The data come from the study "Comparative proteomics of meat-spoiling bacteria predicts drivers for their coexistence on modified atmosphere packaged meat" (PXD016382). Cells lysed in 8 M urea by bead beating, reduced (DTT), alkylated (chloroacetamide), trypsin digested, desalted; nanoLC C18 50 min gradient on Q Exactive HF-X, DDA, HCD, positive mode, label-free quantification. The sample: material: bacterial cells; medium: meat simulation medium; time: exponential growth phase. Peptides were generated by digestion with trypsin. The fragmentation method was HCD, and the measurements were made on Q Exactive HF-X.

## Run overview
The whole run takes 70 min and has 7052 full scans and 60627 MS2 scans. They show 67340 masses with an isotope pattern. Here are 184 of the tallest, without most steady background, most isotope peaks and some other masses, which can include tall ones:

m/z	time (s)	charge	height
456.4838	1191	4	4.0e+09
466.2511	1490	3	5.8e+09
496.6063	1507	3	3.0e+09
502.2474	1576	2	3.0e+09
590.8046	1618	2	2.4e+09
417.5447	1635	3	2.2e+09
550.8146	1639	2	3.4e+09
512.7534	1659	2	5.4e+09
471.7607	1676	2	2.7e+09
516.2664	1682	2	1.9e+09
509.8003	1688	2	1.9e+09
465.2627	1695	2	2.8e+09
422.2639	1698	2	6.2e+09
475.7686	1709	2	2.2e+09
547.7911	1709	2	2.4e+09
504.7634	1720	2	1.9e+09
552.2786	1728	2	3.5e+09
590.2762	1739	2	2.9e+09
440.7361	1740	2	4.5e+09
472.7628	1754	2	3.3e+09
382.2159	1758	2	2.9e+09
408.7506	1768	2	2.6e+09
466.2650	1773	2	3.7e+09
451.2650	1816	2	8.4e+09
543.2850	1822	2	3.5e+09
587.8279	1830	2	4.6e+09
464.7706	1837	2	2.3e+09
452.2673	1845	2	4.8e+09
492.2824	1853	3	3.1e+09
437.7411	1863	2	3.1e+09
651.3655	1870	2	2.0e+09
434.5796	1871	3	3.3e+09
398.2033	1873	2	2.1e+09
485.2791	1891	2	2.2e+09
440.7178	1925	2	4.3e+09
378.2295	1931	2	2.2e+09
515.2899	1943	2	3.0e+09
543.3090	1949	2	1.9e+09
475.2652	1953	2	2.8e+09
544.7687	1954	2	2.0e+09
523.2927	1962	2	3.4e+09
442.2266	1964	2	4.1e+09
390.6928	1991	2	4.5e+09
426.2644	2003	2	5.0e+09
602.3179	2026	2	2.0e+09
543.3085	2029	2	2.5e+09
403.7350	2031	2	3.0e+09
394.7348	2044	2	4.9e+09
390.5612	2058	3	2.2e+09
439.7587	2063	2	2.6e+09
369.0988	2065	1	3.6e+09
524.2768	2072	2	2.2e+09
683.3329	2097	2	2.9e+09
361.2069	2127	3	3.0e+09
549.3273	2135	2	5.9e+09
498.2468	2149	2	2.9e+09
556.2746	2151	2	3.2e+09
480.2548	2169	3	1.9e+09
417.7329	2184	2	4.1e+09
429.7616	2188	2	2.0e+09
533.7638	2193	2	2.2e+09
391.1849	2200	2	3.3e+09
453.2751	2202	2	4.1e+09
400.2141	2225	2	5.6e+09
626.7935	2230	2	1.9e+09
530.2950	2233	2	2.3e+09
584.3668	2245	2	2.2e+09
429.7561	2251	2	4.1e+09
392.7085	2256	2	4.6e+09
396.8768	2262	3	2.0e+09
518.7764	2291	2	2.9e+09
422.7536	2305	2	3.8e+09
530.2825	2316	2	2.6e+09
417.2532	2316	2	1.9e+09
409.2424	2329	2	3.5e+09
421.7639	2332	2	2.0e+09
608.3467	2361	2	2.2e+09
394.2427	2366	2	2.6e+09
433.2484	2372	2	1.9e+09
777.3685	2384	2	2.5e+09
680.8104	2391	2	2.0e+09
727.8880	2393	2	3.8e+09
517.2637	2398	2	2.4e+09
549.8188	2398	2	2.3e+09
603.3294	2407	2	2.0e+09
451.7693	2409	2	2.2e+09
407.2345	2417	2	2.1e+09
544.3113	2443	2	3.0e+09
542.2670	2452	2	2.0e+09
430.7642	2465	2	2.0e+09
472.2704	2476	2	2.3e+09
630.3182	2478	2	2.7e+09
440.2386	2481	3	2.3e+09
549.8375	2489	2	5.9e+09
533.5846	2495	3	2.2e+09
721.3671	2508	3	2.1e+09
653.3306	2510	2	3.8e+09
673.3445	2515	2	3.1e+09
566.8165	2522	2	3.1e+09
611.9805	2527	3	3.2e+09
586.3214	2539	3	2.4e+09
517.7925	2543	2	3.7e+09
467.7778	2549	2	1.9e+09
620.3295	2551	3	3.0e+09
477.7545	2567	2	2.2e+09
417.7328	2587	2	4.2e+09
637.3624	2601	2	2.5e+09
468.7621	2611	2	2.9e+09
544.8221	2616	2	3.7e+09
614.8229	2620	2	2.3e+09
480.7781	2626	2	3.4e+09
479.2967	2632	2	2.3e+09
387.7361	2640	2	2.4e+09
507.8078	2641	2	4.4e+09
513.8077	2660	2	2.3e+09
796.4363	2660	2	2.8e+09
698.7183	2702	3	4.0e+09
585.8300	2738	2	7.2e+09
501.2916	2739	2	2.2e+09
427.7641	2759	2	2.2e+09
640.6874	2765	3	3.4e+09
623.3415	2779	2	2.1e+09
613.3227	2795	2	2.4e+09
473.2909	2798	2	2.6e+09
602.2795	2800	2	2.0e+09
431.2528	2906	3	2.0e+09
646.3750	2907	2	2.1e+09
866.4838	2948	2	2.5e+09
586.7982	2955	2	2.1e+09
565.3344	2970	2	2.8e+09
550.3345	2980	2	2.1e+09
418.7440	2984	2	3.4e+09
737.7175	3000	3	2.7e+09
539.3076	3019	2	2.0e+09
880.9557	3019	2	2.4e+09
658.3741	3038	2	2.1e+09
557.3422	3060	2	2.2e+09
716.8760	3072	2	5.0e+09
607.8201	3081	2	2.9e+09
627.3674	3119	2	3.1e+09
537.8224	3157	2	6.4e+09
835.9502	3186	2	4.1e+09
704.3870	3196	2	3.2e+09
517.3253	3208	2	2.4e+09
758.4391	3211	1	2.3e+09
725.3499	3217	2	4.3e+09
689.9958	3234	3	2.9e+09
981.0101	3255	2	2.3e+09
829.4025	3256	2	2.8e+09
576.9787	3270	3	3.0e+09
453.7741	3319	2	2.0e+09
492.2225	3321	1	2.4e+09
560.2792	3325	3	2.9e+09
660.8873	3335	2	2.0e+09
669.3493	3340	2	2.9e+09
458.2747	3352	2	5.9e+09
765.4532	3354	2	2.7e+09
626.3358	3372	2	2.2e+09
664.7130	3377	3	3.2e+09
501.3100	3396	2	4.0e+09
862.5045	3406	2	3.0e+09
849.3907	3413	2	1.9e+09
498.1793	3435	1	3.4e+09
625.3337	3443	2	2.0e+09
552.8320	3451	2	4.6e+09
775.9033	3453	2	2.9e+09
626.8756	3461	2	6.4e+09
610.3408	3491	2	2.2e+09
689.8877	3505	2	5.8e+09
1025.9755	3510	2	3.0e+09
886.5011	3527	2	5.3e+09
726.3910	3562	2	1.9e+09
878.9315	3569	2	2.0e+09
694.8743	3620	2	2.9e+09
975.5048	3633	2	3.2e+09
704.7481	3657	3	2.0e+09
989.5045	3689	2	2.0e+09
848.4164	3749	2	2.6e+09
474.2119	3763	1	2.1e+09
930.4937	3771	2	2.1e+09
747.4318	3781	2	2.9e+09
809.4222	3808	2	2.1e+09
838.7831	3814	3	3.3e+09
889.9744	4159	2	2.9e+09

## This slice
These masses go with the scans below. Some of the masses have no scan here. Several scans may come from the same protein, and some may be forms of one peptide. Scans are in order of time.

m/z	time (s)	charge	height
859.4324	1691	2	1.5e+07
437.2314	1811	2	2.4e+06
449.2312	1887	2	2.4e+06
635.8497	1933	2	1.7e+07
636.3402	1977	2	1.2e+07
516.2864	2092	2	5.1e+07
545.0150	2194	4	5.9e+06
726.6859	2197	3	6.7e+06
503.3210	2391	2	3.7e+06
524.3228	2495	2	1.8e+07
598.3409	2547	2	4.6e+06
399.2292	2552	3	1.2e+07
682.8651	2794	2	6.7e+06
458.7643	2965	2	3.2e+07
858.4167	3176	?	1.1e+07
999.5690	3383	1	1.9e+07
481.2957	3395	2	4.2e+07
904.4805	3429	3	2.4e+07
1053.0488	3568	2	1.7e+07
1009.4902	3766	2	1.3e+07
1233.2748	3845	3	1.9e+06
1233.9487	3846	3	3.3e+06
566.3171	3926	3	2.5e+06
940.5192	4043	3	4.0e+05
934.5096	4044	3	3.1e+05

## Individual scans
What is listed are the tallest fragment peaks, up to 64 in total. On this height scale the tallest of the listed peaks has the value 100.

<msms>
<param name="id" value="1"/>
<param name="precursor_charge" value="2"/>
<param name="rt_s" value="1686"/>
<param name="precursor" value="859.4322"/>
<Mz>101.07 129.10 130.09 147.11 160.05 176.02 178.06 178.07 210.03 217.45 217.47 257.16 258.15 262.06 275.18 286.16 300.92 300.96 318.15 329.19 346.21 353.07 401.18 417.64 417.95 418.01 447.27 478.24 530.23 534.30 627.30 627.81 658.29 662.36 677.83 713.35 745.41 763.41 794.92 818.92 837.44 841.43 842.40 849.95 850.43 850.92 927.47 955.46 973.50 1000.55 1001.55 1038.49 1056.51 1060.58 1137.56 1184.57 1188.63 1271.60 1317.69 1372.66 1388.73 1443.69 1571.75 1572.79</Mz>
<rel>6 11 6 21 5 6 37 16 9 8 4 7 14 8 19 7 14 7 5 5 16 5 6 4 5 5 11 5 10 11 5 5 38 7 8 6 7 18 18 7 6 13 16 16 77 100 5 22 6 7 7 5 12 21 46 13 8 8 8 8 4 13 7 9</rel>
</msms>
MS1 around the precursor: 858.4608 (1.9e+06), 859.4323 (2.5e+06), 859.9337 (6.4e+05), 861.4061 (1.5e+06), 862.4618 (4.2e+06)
Likeliest peptide: ERDEGAPSITQSTAQK (confident, 98%)
What each peak is: p-NH3²⁺ at 850.92, p-H2O²⁺ at 850.43, b6 at 658.29, b9 at 955.46, y10 at 1060.58, y1 at 147.11, y2 at 275.18, y7 at 763.41, y15²⁺ at 794.92, y3 at 346.21, y2-NH3 at 258.15, b14 at 1443.69, b11 at 1184.57, b10 at 1056.51, y4 at 447.27, y5 at 534.30, y1-H2O at 129.10, b4 at 530.23, b12 at 1271.60, b13 at 1372.66, y13 at 1317.69, b13-H2O²⁺ at 677.83, y12 at 1188.63, b15 at 1571.75, y6 at 662.36, b2 at 286.16, y2-H2O at 257.16, y7-H2O at 745.41, b14-H2O²⁺ at 713.35, imm. Q at 101.07, b3 at 401.18, y1-NH3 at 130.09, b10-H2O at 1038.49, b12-H2O²⁺ at 627.30, y3-NH3 at 329.19, a9 at 927.47, b9²⁺ at 478.24

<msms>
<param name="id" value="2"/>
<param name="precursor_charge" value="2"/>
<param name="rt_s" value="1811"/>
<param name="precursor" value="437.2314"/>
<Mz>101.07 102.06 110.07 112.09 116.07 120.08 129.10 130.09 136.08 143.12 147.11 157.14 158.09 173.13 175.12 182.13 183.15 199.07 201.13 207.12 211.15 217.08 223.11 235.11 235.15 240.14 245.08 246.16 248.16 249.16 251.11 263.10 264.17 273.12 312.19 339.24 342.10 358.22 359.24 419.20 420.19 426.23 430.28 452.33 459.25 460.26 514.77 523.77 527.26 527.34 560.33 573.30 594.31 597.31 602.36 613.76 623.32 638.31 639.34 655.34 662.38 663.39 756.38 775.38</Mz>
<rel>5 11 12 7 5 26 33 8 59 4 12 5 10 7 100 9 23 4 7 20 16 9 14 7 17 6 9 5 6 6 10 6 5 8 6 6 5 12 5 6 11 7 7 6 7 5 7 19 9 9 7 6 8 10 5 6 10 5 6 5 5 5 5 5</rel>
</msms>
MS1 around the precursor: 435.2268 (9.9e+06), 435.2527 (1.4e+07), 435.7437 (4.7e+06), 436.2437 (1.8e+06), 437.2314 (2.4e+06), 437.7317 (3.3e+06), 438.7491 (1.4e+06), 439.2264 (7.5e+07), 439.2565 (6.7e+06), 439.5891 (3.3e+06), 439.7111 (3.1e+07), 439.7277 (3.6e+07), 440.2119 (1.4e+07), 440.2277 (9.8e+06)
Likeliest peptide: DETPAIAR via the M+1 peak (probable, 90%)
What each peak is: y1 at 175.12, imm. E at 102.06, y1-NH3 at 158.09, y5 at 527.34, a2 at 217.08, b2 at 245.08, y4 at 430.28, imm. R-NH3 at 112.09, y5²⁺ at 264.17, y2 at 246.16, y3 at 359.24

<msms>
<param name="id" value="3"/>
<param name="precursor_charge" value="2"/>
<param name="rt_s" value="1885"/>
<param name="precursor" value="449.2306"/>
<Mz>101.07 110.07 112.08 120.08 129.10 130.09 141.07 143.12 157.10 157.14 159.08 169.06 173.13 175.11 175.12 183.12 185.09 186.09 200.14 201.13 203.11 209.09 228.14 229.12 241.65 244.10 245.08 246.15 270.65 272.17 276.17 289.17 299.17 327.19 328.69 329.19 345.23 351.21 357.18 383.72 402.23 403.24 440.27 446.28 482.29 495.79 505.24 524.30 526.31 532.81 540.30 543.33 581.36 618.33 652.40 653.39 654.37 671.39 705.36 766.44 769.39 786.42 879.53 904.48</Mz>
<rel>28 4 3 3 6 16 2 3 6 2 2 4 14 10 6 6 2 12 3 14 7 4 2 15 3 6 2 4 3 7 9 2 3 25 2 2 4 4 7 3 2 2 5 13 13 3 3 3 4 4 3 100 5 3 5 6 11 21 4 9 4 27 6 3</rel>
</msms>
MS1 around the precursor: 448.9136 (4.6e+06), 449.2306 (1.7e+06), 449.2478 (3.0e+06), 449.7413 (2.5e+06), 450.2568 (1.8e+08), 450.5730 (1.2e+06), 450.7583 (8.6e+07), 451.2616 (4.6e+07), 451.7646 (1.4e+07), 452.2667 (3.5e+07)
Likeliest peptide: no peptide assigned

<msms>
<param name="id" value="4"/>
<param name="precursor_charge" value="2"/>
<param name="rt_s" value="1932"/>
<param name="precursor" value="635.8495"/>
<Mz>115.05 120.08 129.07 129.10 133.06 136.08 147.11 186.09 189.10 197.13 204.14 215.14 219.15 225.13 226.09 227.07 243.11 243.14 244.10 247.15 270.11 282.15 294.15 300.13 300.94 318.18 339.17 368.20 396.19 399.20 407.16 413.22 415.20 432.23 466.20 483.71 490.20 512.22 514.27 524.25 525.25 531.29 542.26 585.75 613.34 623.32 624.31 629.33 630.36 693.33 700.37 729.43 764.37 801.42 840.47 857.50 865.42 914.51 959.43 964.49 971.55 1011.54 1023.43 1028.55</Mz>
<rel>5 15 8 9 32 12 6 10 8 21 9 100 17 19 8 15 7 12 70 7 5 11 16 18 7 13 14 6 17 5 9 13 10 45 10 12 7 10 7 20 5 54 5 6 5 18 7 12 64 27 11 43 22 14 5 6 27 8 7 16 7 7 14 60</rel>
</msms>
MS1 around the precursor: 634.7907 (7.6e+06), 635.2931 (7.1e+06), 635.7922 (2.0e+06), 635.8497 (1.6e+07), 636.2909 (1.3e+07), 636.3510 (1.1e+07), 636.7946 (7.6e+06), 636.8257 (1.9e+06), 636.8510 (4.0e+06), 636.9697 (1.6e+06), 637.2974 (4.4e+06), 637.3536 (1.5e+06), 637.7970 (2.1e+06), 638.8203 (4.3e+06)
Likeliest peptide: EIGGGQVVVNNGK (confident, 99%)
What each peak is: a2 at 215.14, y6 at 630.36, y11 at 1028.55, y5 at 531.29, y4 at 432.23, y7 at 729.43, b6-H2O at 524.25, b2-H2O at 225.13, b7-H2O at 623.32, GGGQ internal at 300.13, b5-H2O at 396.19, b4-H2O at 339.17, y3 at 318.18, b2 at 243.14, b3-H2O at 282.15, GQ internal at 186.09, y4-NH3 at 415.20, y1-H2O at 129.10, y2 at 204.14, y9 at 914.51, y10 at 971.55, y5-NH3 at 514.27, GGQ internal at 243.11, y1 at 147.11, y8 at 857.50, y6-NH3 at 613.34, GG internal at 115.05, y8-NH3 at 840.47, b6 at 542.26
Probably mixed in: DQYTAGGLGDM[Oxidation]K/2 at m/z 636.29, with b2 at 244.10, y2 at 294.15, b3 at 407.16, y4 at 466.20, y7 at 693.33, y8 at 764.37, y9 at 865.42

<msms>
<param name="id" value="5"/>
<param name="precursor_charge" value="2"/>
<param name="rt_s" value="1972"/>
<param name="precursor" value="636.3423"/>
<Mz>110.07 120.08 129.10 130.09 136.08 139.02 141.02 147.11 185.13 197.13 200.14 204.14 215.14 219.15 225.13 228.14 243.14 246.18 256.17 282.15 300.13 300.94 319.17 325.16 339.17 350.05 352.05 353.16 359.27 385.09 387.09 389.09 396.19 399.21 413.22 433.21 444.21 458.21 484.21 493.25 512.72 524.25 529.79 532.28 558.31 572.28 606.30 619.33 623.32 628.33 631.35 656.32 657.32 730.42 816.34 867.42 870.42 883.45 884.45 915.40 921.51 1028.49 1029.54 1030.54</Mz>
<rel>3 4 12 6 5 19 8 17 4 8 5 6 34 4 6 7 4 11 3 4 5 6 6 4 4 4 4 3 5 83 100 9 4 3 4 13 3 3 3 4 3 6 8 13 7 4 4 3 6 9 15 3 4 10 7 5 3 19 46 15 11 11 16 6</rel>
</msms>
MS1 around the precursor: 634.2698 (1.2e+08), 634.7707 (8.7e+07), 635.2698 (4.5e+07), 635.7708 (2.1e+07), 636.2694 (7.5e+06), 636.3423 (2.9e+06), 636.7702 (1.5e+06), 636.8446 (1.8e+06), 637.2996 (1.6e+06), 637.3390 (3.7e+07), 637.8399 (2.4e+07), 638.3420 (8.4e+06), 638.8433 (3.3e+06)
Relative to scan 4, the neutral mass is about 0.99 Da heavier. Shared peaks include scan 4's b2, y1 and y2. Shifted by that mass: scan 4's y3 to 319.17, y4 to 433.21, y5 to 532.28, y6 to 631.35, y7 to 730.42.
Likeliest peptide: EIGGGQVVVNN[Deamidated]GK (confident, 98%)
What each peak is: a2 at 215.14, y1 at 147.11, y11 at 1029.54, y6 at 631.35, y5 at 532.28, y4 at 433.21, y1-H2O at 129.10, y7 at 730.42, IGG internal at 228.14, b7-H2O at 623.32, y3 at 319.17, b6-H2O at 524.25, y1-NH3 at 130.09, b2-H2O at 225.13, y2 at 204.14, GGGQ internal at 300.13, b2 at 243.14, b4-H2O at 339.17, b5-H2O at 396.19, b3-H2O at 282.15

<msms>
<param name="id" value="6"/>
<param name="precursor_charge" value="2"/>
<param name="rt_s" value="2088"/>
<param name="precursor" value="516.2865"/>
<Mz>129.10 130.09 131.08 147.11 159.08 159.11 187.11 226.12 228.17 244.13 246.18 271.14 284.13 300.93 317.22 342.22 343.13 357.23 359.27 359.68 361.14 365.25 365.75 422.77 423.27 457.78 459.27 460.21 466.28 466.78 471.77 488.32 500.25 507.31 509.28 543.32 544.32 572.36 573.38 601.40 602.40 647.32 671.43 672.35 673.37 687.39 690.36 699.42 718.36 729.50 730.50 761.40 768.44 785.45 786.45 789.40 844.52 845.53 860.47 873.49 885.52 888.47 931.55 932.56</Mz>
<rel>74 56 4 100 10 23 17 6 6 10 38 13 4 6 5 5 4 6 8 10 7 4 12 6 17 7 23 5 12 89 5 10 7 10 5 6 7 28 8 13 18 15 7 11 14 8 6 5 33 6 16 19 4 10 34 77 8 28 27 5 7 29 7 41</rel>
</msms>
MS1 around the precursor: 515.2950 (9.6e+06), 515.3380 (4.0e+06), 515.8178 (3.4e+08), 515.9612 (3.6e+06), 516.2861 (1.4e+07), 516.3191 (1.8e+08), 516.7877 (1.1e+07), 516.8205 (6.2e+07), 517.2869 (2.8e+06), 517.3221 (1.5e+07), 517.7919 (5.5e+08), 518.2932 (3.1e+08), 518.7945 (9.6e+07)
Likeliest peptide: TGSDVIGGAVR (probable, 90%)
What each peak is: y8 at 786.45, y6 at 572.36, y5 at 459.27, b2 at 159.08, y7 at 671.43, b4 at 361.14, y9 at 873.49, b5 at 460.21, a2 at 131.08, y8-H2O at 768.44, b4-H2O at 343.13
Probably mixed in: VSDKIEIVK/2 at m/z 515.82, with y1 at 147.11, b2 at 187.11, y2 at 246.18, y3 at 359.27, y4 at 488.32, b5 at 543.32, y5 at 601.40, y6 at 729.50, b7 at 785.45, y7 at 844.52, y8 at 931.55

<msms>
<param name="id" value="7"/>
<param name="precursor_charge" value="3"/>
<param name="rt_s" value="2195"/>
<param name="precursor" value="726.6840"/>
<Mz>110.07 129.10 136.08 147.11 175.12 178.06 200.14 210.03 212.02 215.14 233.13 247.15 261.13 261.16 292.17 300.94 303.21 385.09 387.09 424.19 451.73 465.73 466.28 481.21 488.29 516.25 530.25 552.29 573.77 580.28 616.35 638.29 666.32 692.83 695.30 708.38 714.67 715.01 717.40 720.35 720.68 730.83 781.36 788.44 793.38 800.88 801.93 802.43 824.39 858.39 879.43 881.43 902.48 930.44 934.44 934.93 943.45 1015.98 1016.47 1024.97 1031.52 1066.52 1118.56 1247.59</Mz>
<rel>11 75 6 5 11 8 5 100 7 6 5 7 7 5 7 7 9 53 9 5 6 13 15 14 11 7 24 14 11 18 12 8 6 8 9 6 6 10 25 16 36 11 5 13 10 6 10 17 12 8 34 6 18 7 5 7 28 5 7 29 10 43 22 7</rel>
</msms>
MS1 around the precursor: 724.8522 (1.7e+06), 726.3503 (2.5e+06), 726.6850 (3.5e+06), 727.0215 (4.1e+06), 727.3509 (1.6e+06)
Likeliest peptide: KYGIDTDHESENATQALER via the M+1 peak (confident, 99%)
What each peak is: p-NH3³⁺ at 720.68, y18²⁺ at 1024.97, y17²⁺ at 943.45, y6 at 717.40, b9²⁺ at 530.25, y10 at 1118.56, y8 at 902.48, p-H2O³⁺ at 720.35, b8²⁺ at 465.73, y7 at 788.44, y5 at 616.35, imm. H at 110.07, y1 at 175.12, y4 at 488.29, b13²⁺ at 730.83, b10²⁺ at 573.77, b7 at 793.38, y9 at 1031.52, b12²⁺ at 695.30, y15²⁺ at 858.39, y12²⁺ at 692.83, b11²⁺ at 638.29, y18-NH3²⁺ at 1016.47, b2 at 292.17, y11 at 1247.59, b8 at 930.44, y17-NH3²⁺ at 934.93, imm. Y at 136.08, y14²⁺ at 800.88, b14²⁺ at 781.36, y17-H2O²⁺ at 934.44, y18-H2O²⁺ at 1015.98

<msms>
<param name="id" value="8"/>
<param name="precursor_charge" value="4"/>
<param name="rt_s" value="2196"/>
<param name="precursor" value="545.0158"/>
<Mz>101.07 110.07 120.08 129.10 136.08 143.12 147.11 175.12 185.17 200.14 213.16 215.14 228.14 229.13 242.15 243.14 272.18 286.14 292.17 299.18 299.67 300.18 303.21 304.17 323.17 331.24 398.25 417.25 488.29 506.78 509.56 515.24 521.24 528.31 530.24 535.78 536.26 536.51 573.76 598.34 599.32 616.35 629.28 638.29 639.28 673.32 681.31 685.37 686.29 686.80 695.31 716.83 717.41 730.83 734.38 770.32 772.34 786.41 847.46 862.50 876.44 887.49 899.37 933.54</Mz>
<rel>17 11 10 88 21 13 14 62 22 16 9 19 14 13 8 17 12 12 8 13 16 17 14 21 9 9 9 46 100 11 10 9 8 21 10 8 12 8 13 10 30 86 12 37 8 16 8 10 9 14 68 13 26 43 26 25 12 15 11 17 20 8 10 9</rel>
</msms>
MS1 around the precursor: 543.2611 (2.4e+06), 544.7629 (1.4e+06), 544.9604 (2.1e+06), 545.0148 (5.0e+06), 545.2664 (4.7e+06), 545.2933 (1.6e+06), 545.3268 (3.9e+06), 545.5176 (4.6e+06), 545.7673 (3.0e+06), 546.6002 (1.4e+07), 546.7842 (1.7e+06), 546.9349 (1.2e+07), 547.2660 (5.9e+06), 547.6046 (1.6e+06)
Likeliest peptide: KYGIDTDHESENATQALER (confident, 99%)
What each peak is: y4 at 488.29, y5 at 616.35, b12²⁺ at 695.31, y1 at 175.12, y3 at 417.25, b13²⁺ at 730.83, b11²⁺ at 638.29, y5-NH3 at 599.32, y2 at 304.17, imm. Y at 136.08, LE-CO internal at 215.14, LE internal at 243.14, imm. Q at 101.07, y5-H2O²⁺ at 299.67, b12-NH3²⁺ at 686.80, b10²⁺ at 573.76, b14-H2O²⁺ at 772.34, b11-H2O²⁺ at 629.28, GID internal at 286.14, imm. H at 110.07, y5-H2O at 598.34, b9²⁺ at 530.24, b2 at 292.17, b14³⁺ at 521.24

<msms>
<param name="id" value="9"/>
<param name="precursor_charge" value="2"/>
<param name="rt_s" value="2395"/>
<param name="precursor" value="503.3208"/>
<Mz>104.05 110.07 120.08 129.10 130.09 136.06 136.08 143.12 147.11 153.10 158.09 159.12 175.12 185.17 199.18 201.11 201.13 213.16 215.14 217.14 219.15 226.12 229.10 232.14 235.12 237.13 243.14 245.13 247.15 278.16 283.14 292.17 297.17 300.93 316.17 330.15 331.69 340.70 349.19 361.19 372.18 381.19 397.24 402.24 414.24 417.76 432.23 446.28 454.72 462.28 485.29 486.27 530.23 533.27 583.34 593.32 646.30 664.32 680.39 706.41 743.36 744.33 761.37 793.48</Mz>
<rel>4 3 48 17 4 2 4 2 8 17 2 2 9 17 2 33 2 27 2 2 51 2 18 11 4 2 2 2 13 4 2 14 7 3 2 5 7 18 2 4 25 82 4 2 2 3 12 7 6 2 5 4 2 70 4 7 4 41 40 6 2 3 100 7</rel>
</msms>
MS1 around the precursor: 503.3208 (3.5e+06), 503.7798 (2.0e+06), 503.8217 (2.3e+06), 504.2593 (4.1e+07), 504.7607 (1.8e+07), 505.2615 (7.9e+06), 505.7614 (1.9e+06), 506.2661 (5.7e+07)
Likeliest peptide: LVIPHGITR (confident, 99%)
What each peak is: y6 at 680.39, b2 at 213.16, y6²⁺ at 340.70, a2 at 185.17, y5²⁺ at 292.17, y1 at 175.12, y7 at 793.48, y4 at 446.28, y6-H2O²⁺ at 331.69, y5 at 583.34, y7²⁺ at 397.24, imm. H at 110.07, y1-NH3 at 158.09
Probably mixed in: GDKLMLAMK/2 at m/z 503.78, with y1 at 147.11, y2 at 278.16, y3 at 349.19, b4 at 414.24, y4 at 462.28, y5 at 593.32, y6 at 706.41

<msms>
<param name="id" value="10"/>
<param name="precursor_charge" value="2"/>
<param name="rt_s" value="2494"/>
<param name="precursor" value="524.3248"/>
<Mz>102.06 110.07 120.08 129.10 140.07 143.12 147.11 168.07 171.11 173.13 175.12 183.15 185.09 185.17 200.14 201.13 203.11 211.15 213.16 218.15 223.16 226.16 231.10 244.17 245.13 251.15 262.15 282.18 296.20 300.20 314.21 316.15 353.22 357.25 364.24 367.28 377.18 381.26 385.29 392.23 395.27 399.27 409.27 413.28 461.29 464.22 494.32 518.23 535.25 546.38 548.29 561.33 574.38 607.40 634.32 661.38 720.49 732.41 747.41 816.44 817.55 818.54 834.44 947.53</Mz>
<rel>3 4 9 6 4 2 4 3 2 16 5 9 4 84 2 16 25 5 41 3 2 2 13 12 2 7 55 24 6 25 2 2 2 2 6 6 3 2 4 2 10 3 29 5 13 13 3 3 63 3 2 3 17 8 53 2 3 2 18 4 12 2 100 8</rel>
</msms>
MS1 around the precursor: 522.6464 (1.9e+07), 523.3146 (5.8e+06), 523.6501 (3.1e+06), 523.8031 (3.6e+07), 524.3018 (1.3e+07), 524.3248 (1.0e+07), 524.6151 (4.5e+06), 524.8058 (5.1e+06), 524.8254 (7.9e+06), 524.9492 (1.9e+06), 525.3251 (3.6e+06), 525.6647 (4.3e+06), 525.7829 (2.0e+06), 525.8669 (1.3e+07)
Likeliest peptide: TEPIIHIPK (probable, 90%)
What each peak is: y7²⁺ at 409.27, a2 at 203.11, b2 at 231.10, y2 at 244.17, y5 at 607.40, y1-H2O at 129.10, imm. H at 110.07, y1 at 147.11, y6 at 720.49, imm. E at 102.06, y3 at 357.25, y2-H2O at 226.16
Probably mixed in: VLSLVASDSR/2 at m/z 523.80, with y1 at 175.12, b2 at 213.16, y2 at 262.15, b3 at 300.20, y3 at 377.18, b4 at 413.28, y4 at 464.22, y5 at 535.25, y6 at 634.32, y7 at 747.41, y8 at 834.44, y9 at 947.53

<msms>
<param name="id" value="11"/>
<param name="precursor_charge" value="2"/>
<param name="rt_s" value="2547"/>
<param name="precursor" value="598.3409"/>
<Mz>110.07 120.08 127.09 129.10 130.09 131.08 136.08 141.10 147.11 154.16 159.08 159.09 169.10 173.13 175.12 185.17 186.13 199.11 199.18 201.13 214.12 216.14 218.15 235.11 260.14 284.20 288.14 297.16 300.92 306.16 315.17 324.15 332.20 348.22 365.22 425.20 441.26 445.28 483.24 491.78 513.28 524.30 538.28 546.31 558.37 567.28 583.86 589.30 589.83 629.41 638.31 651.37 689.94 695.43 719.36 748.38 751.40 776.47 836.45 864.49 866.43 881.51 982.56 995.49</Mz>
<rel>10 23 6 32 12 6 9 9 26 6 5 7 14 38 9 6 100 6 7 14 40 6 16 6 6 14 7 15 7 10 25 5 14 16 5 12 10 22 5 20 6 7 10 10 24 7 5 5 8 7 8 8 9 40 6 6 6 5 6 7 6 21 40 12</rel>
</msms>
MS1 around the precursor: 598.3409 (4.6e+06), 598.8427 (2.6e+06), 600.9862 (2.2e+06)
Likeliest peptide: NVTWHIINAK (confident, 99%)
What each peak is: a2 at 186.13, y8 at 982.56, y6 at 695.43, b2 at 214.12, y1-H2O at 129.10, y1 at 147.11, b3 at 315.17, y5 at 558.37, y4 at 445.28, y7 at 881.51, y8²⁺ at 491.78, y6²⁺ at 348.22, y2 at 218.15, b3-H2O at 297.16, y3 at 332.20, y2-NH3 at 201.13, y1-NH3 at 130.09, TWH internal at 425.20, y7²⁺ at 441.26, imm. H at 110.07, TWHI internal at 538.28, p-NH3²⁺ at 589.83, b5 at 638.31, imm. W at 159.09, TW internal at 288.14, b7 at 864.49, TW-CO internal at 260.14, b6 at 751.40, WH internal at 324.15, b4-H2O at 483.24

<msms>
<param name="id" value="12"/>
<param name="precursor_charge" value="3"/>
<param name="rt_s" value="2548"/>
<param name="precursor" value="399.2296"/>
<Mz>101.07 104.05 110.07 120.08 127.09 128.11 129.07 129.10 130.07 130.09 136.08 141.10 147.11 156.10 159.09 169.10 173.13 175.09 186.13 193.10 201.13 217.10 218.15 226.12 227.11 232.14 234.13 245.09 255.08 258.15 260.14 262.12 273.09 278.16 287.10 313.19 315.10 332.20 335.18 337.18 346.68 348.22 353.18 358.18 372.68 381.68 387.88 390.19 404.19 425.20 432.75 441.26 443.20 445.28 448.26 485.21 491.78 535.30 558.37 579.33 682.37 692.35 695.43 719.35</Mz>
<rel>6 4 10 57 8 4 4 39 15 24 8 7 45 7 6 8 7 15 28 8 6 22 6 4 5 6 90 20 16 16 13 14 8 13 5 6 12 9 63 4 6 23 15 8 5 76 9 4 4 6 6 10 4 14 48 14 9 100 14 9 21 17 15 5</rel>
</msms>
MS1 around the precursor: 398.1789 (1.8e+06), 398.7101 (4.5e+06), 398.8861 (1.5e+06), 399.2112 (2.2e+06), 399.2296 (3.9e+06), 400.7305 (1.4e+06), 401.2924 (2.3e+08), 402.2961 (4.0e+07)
Same neutral mass as scan 11, at another charge and at about the same time. The peaks in common include that scan's y2, y3, y4, y5, y6, y6²⁺, y7²⁺ and y8²⁺.
Likeliest peptide: NVTWHIINAK (confident, 99%)
What each peak is: y1 at 147.11, y1-H2O at 129.10, a2 at 186.13, y1-NH3 at 130.09, y6²⁺ at 348.22, y6 at 695.43, y5 at 558.37, y4 at 445.28, y7²⁺ at 441.26, imm. H at 110.07, y8²⁺ at 491.78, y3 at 332.20, y2-NH3 at 201.13, b7²⁺ at 432.75, TWH internal at 425.20, y2 at 218.15, imm. W at 159.09
Probably mixed in: NFSLGMK/2 at m/z 398.71, with b2 at 262.12, y2 at 278.16, y3 at 335.18, y4 at 448.26, y5 at 535.30, y6 at 682.37

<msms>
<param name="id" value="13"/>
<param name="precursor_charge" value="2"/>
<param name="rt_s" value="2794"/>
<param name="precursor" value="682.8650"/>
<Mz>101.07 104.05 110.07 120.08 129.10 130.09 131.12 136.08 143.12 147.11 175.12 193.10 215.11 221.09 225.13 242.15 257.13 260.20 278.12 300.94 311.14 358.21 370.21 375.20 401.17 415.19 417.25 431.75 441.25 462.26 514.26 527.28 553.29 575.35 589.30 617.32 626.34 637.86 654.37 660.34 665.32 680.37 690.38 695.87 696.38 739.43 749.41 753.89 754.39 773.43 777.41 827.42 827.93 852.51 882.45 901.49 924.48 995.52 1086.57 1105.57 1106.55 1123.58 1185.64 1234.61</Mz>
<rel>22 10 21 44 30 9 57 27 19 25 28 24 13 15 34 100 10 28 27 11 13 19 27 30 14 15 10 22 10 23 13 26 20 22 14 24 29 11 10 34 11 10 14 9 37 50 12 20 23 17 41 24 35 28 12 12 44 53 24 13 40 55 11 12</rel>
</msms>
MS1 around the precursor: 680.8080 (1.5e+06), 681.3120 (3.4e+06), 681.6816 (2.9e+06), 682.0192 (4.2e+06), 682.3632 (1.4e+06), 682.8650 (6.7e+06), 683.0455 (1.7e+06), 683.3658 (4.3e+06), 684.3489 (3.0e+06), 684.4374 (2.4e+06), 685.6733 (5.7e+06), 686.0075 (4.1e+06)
Likeliest peptide: LQQAFSDISDIK (confident, 99%)
What each peak is: b2 at 242.15, y10 at 1123.58, y9 at 995.52, imm. F at 120.08, y8 at 924.48, y7 at 777.41, y10-NH3 at 1106.55, b2-NH3 at 225.13, y1-H2O at 129.10, y2 at 260.20, b3 at 370.21, y1 at 147.11, y11-H2O²⁺ at 617.32, y4 at 462.26, imm. Q at 101.07, y5 at 575.35, y10-H2O²⁺ at 553.29, y6 at 690.38, y10-H2O at 1105.57, y11-NH3 at 1234.61, QQ internal at 257.13, b4 at 441.25, y1-NH3 at 130.09
Probably mixed in: KPDLSAHLVGQQIAGDLER/3 at m/z 683.05, with y1 at 175.12, y3 at 417.25, y5 at 589.30, y6 at 660.34, b7 at 749.41, y7 at 773.43, y8 at 901.49, y10 at 1086.57, y11 at 1185.64

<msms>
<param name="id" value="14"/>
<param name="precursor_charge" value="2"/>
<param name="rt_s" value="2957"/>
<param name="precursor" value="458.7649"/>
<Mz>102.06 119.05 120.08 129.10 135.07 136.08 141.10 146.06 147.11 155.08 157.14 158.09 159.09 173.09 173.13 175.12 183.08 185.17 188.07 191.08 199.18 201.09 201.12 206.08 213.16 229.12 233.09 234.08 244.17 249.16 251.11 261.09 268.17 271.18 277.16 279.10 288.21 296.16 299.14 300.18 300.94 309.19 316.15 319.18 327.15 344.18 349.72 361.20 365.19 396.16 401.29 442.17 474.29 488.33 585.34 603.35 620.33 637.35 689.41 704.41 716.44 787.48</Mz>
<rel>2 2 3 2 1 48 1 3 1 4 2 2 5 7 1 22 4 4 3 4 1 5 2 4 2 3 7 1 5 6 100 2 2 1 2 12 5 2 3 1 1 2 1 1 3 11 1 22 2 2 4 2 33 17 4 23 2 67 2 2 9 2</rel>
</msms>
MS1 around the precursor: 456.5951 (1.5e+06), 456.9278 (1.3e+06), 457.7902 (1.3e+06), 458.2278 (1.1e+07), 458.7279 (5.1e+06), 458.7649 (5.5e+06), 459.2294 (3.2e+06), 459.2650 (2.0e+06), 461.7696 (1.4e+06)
Likeliest peptide: EALDSLLR (confident, 99%)
What each peak is: y5 at 603.35, y1 at 175.12, y4 at 488.33, y6 at 716.44, a2 at 173.09, y2 at 288.21, b2 at 201.09, y3 at 401.29, b2-H2O at 183.08, y5-H2O at 585.34, b3-H2O at 296.16, y1-NH3 at 158.09, a1 at 102.06, y7 at 787.48, y2-NH3 at 271.18, LDS internal at 316.15, y6-H2O²⁺ at 349.72

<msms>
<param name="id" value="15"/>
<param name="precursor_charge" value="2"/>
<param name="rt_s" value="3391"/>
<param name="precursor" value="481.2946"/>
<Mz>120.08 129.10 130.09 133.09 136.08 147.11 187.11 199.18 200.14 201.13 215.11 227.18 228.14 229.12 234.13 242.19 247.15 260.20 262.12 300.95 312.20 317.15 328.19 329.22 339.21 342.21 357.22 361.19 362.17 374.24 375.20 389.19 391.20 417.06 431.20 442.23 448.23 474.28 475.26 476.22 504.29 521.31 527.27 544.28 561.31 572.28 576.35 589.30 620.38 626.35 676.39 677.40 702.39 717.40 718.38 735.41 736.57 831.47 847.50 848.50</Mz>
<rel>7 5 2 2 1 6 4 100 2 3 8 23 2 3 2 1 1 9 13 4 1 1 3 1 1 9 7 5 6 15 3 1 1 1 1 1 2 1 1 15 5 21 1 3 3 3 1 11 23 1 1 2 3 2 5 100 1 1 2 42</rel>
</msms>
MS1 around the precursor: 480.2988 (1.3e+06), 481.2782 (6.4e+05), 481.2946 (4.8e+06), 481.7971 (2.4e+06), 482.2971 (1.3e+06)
Likeliest peptide: ILDVFNLK (confident, 99%)
What each peak is: y6 at 735.41, a2 at 199.18, y7 at 848.50, b2 at 227.18, y5 at 620.38, y4 at 521.31, DVFN internal at 476.22, y3 at 374.24, FN internal at 262.12, y2 at 260.20, b3 at 342.21, DV internal at 215.11, y3-NH3 at 357.22, imm. F at 120.08, DVF internal at 362.17, y1 at 147.11, VFN internal at 361.19, y4-NH3 at 504.29, y6-NH3 at 718.38, y1-H2O at 129.10, DV-CO internal at 187.11, LD internal at 229.12, LDV internal at 328.19, b6 at 702.39, LD-CO internal at 201.13, NL internal at 228.14, NL-CO internal at 200.14, y1-NH3 at 130.09, y6-H2O at 717.40, FN-CO internal at 234.13, LDVF internal at 475.26, y7-NH3 at 831.47, VFNL internal at 474.28, y2-H2O at 242.19, VF internal at 247.15

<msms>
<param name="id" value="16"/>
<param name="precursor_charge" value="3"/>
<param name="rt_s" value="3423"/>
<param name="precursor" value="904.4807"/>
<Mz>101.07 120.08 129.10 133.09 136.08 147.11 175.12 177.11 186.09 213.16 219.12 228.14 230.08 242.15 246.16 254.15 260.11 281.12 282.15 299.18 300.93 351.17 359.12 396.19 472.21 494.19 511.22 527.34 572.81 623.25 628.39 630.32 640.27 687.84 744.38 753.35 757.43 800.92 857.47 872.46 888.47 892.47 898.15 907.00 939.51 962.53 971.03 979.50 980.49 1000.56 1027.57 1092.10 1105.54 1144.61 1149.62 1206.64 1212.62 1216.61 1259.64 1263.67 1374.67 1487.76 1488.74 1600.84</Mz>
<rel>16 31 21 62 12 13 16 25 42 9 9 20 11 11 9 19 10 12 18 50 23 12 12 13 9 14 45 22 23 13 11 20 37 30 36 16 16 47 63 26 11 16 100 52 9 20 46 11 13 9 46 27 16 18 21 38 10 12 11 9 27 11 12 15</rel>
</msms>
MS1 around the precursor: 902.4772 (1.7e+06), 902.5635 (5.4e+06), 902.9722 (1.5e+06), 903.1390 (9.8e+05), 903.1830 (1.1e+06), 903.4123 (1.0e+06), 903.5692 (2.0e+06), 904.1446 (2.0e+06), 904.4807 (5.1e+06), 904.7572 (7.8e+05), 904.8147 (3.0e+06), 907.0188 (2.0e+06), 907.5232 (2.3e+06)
Likeliest peptide: QGINDELQVILIDDGSKDETPAIAR via the M+1 peak (confident, 99%)
What each peak is: p-H2O³⁺ at 898.15, y16²⁺ at 857.47, y17²⁺ at 907.00, b3 at 299.18, y15²⁺ at 800.92, y19²⁺ at 1027.57, y18²⁺ at 971.03, b5-NH3 at 511.22, b2 at 186.09, y22²⁺ at 1206.64, b6-NH3 at 640.27, y14²⁺ at 744.38, y13²⁺ at 687.84, y13 at 1374.67, y20²⁺ at 1092.10, y8 at 872.46, y11²⁺ at 572.81, y5 at 527.34, y21²⁺ at 1149.62, y18-NH3²⁺ at 962.53, y12²⁺ at 630.32, IN internal at 228.14, b3-NH3 at 282.15, y11 at 1144.61, b7-NH3 at 753.35, y1 at 175.12, y7 at 757.43, a1 at 101.07, y15 at 1600.84, b4-NH3 at 396.19, b9-NH3 at 980.49, NDE internal at 359.12, LQ internal at 242.15, ND internal at 230.08, b9-H2O at 979.50, y14 at 1487.76, y6 at 628.39, y12 at 1259.64, y9 at 1000.56, INDE internal at 472.21, y2 at 246.16, VI internal at 213.16

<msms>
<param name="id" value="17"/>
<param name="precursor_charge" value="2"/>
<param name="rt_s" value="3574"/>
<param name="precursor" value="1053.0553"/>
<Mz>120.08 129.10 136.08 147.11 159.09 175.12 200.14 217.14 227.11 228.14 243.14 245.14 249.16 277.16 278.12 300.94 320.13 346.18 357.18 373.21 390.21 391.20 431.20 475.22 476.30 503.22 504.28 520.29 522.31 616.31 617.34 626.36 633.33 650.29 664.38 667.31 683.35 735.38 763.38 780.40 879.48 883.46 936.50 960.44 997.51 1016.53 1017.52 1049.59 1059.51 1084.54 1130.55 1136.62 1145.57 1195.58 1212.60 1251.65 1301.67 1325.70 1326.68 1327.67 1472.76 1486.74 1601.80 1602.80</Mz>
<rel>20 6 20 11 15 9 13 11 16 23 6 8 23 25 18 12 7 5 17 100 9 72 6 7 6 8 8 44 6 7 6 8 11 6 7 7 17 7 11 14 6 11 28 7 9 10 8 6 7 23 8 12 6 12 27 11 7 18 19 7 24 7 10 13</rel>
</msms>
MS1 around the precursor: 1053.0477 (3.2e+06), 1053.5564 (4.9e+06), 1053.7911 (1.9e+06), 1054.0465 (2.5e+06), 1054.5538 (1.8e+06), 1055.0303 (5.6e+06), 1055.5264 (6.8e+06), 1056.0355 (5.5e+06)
Likeliest peptide: IYNLEFIQSNSLYFPEK (probable, 90%)
What each peak is: y3 at 373.21, b3 at 391.20, y4 at 520.29, y10 at 1212.60, b2 at 277.16, y12 at 1472.76, y9 at 1084.54, NL internal at 228.14, a2 at 249.16, imm. F at 120.08, imm. Y at 136.08, y11 at 1325.70, YN internal at 278.12, NLE internal at 357.18, y5 at 683.35, PE internal at 227.11, b6 at 780.40, y13 13C at 1602.80, NL-CO internal at 200.14, y10-NH3 at 1195.58, y1 at 147.11, b5 at 633.33, y7 at 883.46, b6-NH3 at 763.38, y13 at 1601.80, y8 at 997.51, LEF internal at 390.21, b5-NH3 at 616.31, y1-H2O at 129.10, LE internal at 243.14

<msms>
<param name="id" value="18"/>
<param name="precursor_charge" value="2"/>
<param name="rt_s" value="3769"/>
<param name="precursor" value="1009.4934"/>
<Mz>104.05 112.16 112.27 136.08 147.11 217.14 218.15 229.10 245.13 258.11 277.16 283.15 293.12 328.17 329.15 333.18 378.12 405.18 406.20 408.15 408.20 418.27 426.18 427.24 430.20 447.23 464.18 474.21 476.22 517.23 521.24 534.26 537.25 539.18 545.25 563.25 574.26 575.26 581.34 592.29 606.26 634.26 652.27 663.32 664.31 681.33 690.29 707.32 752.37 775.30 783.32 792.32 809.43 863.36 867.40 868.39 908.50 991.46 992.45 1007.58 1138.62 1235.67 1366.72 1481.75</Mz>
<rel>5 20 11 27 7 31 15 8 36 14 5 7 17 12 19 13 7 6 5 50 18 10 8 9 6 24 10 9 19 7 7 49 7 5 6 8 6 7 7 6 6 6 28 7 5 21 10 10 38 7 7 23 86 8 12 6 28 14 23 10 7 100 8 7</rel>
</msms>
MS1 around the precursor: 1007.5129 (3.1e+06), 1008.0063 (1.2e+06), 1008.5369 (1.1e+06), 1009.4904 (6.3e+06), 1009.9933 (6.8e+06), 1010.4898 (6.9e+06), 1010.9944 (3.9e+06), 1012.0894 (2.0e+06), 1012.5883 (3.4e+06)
Likeliest peptide: MLYEDMPMVVPMYSLAK (confident, 99%)
What each peak is: y11 at 1235.67, y7 at 809.43, YED internal at 408.15, b2 at 245.13, a2 at 217.14, y8 at 908.50, b5 at 652.27, imm. Y at 136.08, b3 at 408.20, YE internal at 293.12, y2 at 218.15, PMV internal at 328.17, y9 at 1007.58, y4 at 418.27, PMVV internal at 427.24, y12 at 1366.72, MP internal at 229.10, y1 at 147.11, y10 at 1138.62, b6 at 783.32, y5 at 581.34, y13 at 1481.75, b4 at 537.25, b5-H2O at 634.26, PMYSL internal at 592.29, imm. M at 104.05, LY internal at 277.16, LYE internal at 406.20

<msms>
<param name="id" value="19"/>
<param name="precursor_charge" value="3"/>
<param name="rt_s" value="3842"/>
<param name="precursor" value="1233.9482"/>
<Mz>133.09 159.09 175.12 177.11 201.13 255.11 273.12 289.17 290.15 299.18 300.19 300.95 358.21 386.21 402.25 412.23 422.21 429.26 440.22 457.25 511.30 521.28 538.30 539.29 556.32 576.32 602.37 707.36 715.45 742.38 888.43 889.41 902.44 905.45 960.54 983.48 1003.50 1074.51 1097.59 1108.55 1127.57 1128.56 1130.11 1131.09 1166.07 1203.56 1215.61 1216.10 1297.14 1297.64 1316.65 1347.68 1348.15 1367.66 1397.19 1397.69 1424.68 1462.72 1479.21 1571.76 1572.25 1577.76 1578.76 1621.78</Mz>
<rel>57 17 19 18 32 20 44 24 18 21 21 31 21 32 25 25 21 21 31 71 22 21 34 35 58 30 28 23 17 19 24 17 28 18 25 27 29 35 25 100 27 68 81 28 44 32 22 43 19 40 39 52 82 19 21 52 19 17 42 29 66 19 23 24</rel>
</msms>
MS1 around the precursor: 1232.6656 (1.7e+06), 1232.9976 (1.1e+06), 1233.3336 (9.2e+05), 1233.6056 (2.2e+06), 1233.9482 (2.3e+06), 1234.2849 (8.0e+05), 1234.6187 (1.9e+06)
Likeliest peptide: GTNLAVGEYVTYVDPDDIVVDDSYHNMLSIINR via the M+2 peak (confident, 99%)
What each peak is: y19²⁺ at 1108.55, b5 at 457.25, y27²⁺ 13C at 1572.25, b6 at 556.32, y11 at 1347.68, y24²⁺ 13C at 1397.69, y20²⁺ at 1166.07, b3 at 273.12, y22²⁺ 13C at 1297.64, b6-NH3 at 539.29, b6-H2O at 538.30, b4 at 386.21, b5-NH3 at 440.22, y27²⁺ at 1571.76, y5 at 602.37, y9 at 1097.59, y8 at 960.54, y3 at 402.25, y2 at 289.17, y15²⁺ at 888.43, y13 13C at 1578.76, y21²⁺ at 1215.61, a4 at 358.21, y24²⁺ at 1397.19, NLA internal at 299.18, b3-H2O at 255.11, y1 at 175.12, y13 at 1577.76, y22²⁺ at 1297.14, b8 at 742.38, b9 at 905.45, y12 at 1462.72, y6 at 715.45

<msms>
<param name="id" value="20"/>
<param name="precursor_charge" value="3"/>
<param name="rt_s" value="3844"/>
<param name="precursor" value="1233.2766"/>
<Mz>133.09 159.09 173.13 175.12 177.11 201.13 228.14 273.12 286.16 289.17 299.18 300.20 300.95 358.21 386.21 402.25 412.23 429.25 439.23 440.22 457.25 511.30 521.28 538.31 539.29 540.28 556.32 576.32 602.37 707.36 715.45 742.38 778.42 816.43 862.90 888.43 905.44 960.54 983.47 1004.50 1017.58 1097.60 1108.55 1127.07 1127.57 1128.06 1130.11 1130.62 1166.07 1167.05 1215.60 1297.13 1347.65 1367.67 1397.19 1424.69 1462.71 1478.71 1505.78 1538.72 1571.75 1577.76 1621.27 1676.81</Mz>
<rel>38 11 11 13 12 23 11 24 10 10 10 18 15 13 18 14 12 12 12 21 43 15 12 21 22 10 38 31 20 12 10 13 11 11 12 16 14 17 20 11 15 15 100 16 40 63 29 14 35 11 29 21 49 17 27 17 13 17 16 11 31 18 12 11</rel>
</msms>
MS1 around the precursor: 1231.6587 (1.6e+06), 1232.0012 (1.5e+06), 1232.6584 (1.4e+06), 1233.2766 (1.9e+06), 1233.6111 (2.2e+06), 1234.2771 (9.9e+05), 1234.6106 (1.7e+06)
Likeliest peptide: GTNLAVGEYVTYVDPDDIVVDDSYHNMLSIINR (confident, 99%)
What each peak is: y19²⁺ at 1108.55, y23²⁺ at 1347.65, b5 at 457.25, b6 at 556.32, y20²⁺ at 1166.07, y27²⁺ at 1571.75, y21²⁺ at 1215.60, y24²⁺ at 1397.19, b3 at 273.12, VT internal at 201.13, b6-NH3 at 539.29, y22²⁺ at 1297.13, b5-NH3 at 440.22, b6-H2O at 538.31, y5 at 602.37, b4 at 386.21, y13 at 1577.76, b13 at 1367.67, y8 at 960.54, y25²⁺ at 1478.71, y15²⁺ at 888.43, y9 at 1097.60, b9 at 905.44, y3 at 402.25, y1 at 175.12, a4 at 358.21, b8 at 742.38, y12 at 1462.71, y28²⁺ at 1621.27, b5-H2O at 439.23, y14 at 1676.81, b10 at 1004.50, VT-CO internal at 173.13, NL internal at 228.14, NLA internal at 299.18, y2 at 289.17, y6 at 715.45

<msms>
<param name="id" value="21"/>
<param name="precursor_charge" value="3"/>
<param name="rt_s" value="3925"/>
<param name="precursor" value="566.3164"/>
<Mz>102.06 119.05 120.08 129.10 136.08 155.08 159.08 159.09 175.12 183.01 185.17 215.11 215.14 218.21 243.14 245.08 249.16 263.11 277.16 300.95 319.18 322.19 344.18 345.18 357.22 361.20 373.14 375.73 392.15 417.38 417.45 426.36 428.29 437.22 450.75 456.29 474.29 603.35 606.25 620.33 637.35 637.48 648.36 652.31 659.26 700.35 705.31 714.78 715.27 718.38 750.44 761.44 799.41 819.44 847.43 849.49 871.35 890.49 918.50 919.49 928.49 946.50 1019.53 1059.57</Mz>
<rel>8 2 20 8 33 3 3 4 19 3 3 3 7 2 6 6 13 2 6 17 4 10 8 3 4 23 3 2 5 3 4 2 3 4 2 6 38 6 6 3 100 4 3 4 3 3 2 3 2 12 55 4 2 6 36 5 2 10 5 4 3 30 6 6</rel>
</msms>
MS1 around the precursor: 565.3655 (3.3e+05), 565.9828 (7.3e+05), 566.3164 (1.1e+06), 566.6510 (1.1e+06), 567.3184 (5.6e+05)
Likeliest peptide: KIDVFDEVIYLWR via the M+1 peak (confident, 99%)
What each peak is: y4 at 637.35, y5 at 750.44, y3 at 474.29, b7 at 847.43, imm. Y at 136.08, b8 at 946.50, y2 at 361.20, imm. F at 120.08, y1 at 175.12, IY-CO internal at 249.16, b6 at 718.38, imm. E at 102.06, y2-NH3 at 344.18, b9 at 1059.57, a7 at 819.44, IY internal at 277.16, DE internal at 245.08, b5 at 603.35, b4 at 456.29, a8 at 918.50, FDE internal at 392.15, y4²⁺ at 319.18, b3 at 357.22, imm. W at 159.09, y4-NH3 at 620.33, b8-H2O at 928.49, a4 at 428.29, FD internal at 263.11, y5²⁺ at 375.73

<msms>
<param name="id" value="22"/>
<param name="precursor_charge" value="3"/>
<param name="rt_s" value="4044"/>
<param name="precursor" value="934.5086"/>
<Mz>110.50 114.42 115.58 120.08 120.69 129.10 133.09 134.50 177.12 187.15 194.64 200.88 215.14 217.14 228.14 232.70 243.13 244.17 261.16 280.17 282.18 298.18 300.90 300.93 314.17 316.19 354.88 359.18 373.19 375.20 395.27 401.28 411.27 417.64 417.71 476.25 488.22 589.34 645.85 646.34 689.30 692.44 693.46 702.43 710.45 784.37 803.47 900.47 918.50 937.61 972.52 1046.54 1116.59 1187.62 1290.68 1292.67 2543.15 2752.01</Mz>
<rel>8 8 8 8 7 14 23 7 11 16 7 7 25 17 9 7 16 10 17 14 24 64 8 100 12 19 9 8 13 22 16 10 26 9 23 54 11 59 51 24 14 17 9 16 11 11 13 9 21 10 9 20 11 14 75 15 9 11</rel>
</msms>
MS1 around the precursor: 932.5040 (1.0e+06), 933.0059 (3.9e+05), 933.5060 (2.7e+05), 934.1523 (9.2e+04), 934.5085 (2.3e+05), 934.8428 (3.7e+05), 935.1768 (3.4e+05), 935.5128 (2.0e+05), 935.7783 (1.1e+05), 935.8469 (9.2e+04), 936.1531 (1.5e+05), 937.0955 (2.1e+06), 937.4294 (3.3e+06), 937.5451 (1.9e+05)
Likeliest peptide: ITTLPLAIGGLMSDQPFQDTILTNNK (probable, 90%)
What each peak is: y11 at 1290.68, b3-H2O at 298.18, y5 at 589.34, y4 at 476.25, y11²⁺ at 645.85, b4-H2O at 411.27, b2 at 215.14, PLA internal at 282.18, y3 at 375.20, y8 at 918.50, y9 at 1046.54, b3 at 316.19, y2 at 261.16, b7-H2O at 692.44, a2 at 187.15, LPLA internal at 395.27, y6 at 702.43, y1-H2O at 129.10, QPF internal at 373.19, y7 at 803.47, DQPF internal at 488.22, b7 at 710.45, IGG internal at 228.14, imm. F at 120.08, GGLM internal at 359.18

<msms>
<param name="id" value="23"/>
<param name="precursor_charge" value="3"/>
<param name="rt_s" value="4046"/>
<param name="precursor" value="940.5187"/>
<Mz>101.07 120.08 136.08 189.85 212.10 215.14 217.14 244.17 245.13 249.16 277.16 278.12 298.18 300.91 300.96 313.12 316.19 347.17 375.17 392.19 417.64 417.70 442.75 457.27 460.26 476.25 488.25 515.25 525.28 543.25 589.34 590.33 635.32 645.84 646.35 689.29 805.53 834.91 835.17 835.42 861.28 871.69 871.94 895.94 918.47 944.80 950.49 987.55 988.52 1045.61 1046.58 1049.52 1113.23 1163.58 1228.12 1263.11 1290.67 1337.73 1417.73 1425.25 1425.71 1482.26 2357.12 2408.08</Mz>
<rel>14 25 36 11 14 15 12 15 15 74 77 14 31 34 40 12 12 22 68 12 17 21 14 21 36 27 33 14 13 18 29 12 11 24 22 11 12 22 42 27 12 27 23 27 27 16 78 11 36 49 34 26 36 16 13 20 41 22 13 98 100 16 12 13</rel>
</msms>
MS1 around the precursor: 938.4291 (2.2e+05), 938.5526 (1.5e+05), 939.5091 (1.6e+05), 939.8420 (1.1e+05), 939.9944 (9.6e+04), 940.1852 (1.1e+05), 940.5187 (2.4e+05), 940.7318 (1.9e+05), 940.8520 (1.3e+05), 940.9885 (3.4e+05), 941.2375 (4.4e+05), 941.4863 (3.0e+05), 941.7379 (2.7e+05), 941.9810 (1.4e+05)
Likeliest peptide: ITTLPLAIGGLM[Oxidation]SDQPFQDTILTNNK via the M+2 peak (possible, 60%)
What each peak is: y11 at 1290.67, b3-H2O at 298.18, y5 at 589.34, y4 at 476.25, y8 at 918.47, imm. F at 120.08, y11²⁺ at 645.84, b2 at 215.14, imm. Q at 101.07, b8-H2O at 805.53, b3 at 316.19

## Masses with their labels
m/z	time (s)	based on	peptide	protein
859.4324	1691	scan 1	ERDEGAPSITQSTAQK	Bifunctional glycosyltransferase family 2 protein/CDP-glycerol:glycerophosphate glycerophosphotransferase (A0AB35G1R0)
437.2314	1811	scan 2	DETPAIAR via the M+1 peak	a variant or close relative of Bifunctional glycosyltransferase family 2 protein/CDP-glycerol:glycerophosphate glycerophosphotransferase (A0AB35G1R0)
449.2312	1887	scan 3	unknown	-
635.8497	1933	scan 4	EIGGGQVVVNNGK	ade
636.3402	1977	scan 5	EIGGGQVVVNN[Deamidated]GK	ade
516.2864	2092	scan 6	TGSDVIGGAVR	Bifunctional glycosyltransferase family 2 protein/CDP-glycerol:glycerophosphate glycerophosphotransferase (A0AB35G1R0)
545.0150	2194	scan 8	KYGIDTDHESENATQALER	ade
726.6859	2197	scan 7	KYGIDTDHESENATQALER via the M+1 peak	ade
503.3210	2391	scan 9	LVIPHGITR	ade
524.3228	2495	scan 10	TEPIIHIPK	Bifunctional glycosyltransferase family 2 protein/CDP-glycerol:glycerophosphate glycerophosphotransferase (A0AB35G1R0)
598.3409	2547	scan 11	NVTWHIINAK	ade
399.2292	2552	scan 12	NVTWHIINAK	ade
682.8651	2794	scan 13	LQQAFSDISDIK	ade
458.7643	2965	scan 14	EALDSLLR	Bifunctional glycosyltransferase family 2 protein/CDP-glycerol:glycerophosphate glycerophosphotransferase (A0AB35G1R0)
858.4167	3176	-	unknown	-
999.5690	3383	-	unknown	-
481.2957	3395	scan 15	ILDVFNLK	ade
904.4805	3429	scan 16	QGINDELQVILIDDGSKDETPAIAR via the M+1 peak	a variant or close relative of Bifunctional glycosyltransferase family 2 protein/CDP-glycerol:glycerophosphate glycerophosphotransferase (A0AB35G1R0)
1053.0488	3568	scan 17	IYNLEFIQSNSLYFPEK	Bifunctional glycosyltransferase family 2 protein/CDP-glycerol:glycerophosphate glycerophosphotransferase (A0AB35G1R0)
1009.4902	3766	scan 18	MLYEDMPMVVPMYSLAK	Bifunctional glycosyltransferase family 2 protein/CDP-glycerol:glycerophosphate glycerophosphotransferase (A0AB35G1R0)
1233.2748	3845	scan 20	GTNLAVGEYVTYVDPDDIVVDDSYHNMLSIINR	Bifunctional glycosyltransferase family 2 protein/CDP-glycerol:glycerophosphate glycerophosphotransferase (A0AB35G1R0)
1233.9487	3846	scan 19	GTNLAVGEYVTYVDPDDIVVDDSYHNMLSIINR via the M+2 peak	Bifunctional glycosyltransferase family 2 protein/CDP-glycerol:glycerophosphate glycerophosphotransferase (A0AB35G1R0)
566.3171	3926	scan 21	KIDVFDEVIYLWR via the M+1 peak	Bifunctional glycosyltransferase family 2 protein/CDP-glycerol:glycerophosphate glycerophosphotransferase (A0AB35G1R0)
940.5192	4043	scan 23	ITTLPLAIGGLM[Oxidation]SDQPFQDTILTNNK via the M+2 peak (uncertain)	ade, if the peptide is right
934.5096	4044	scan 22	ITTLPLAIGGLMSDQPFQDTILTNNK	ade

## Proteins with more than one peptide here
- Scans 1, 2, 6, 10, 14, 16, 17, 18, 19, 20 and 21: 10 peptides of Bifunctional glycosyltransferase family 2 protein/CDP-glycerol:glycerophosphate glycerophosphotransferase (KII88_09650, A0AB35G1R0) or of its close relatives.
- Scans 4, 5, 7, 8, 9, 11, 12, 13, 15 and 22: 7 peptides of Adenine deaminase (ade, A0AB35G196). These scans cover residues 4-21, 80-88, 203-221 and 463-513 of its 551 residues. Scan 23 may belong here too.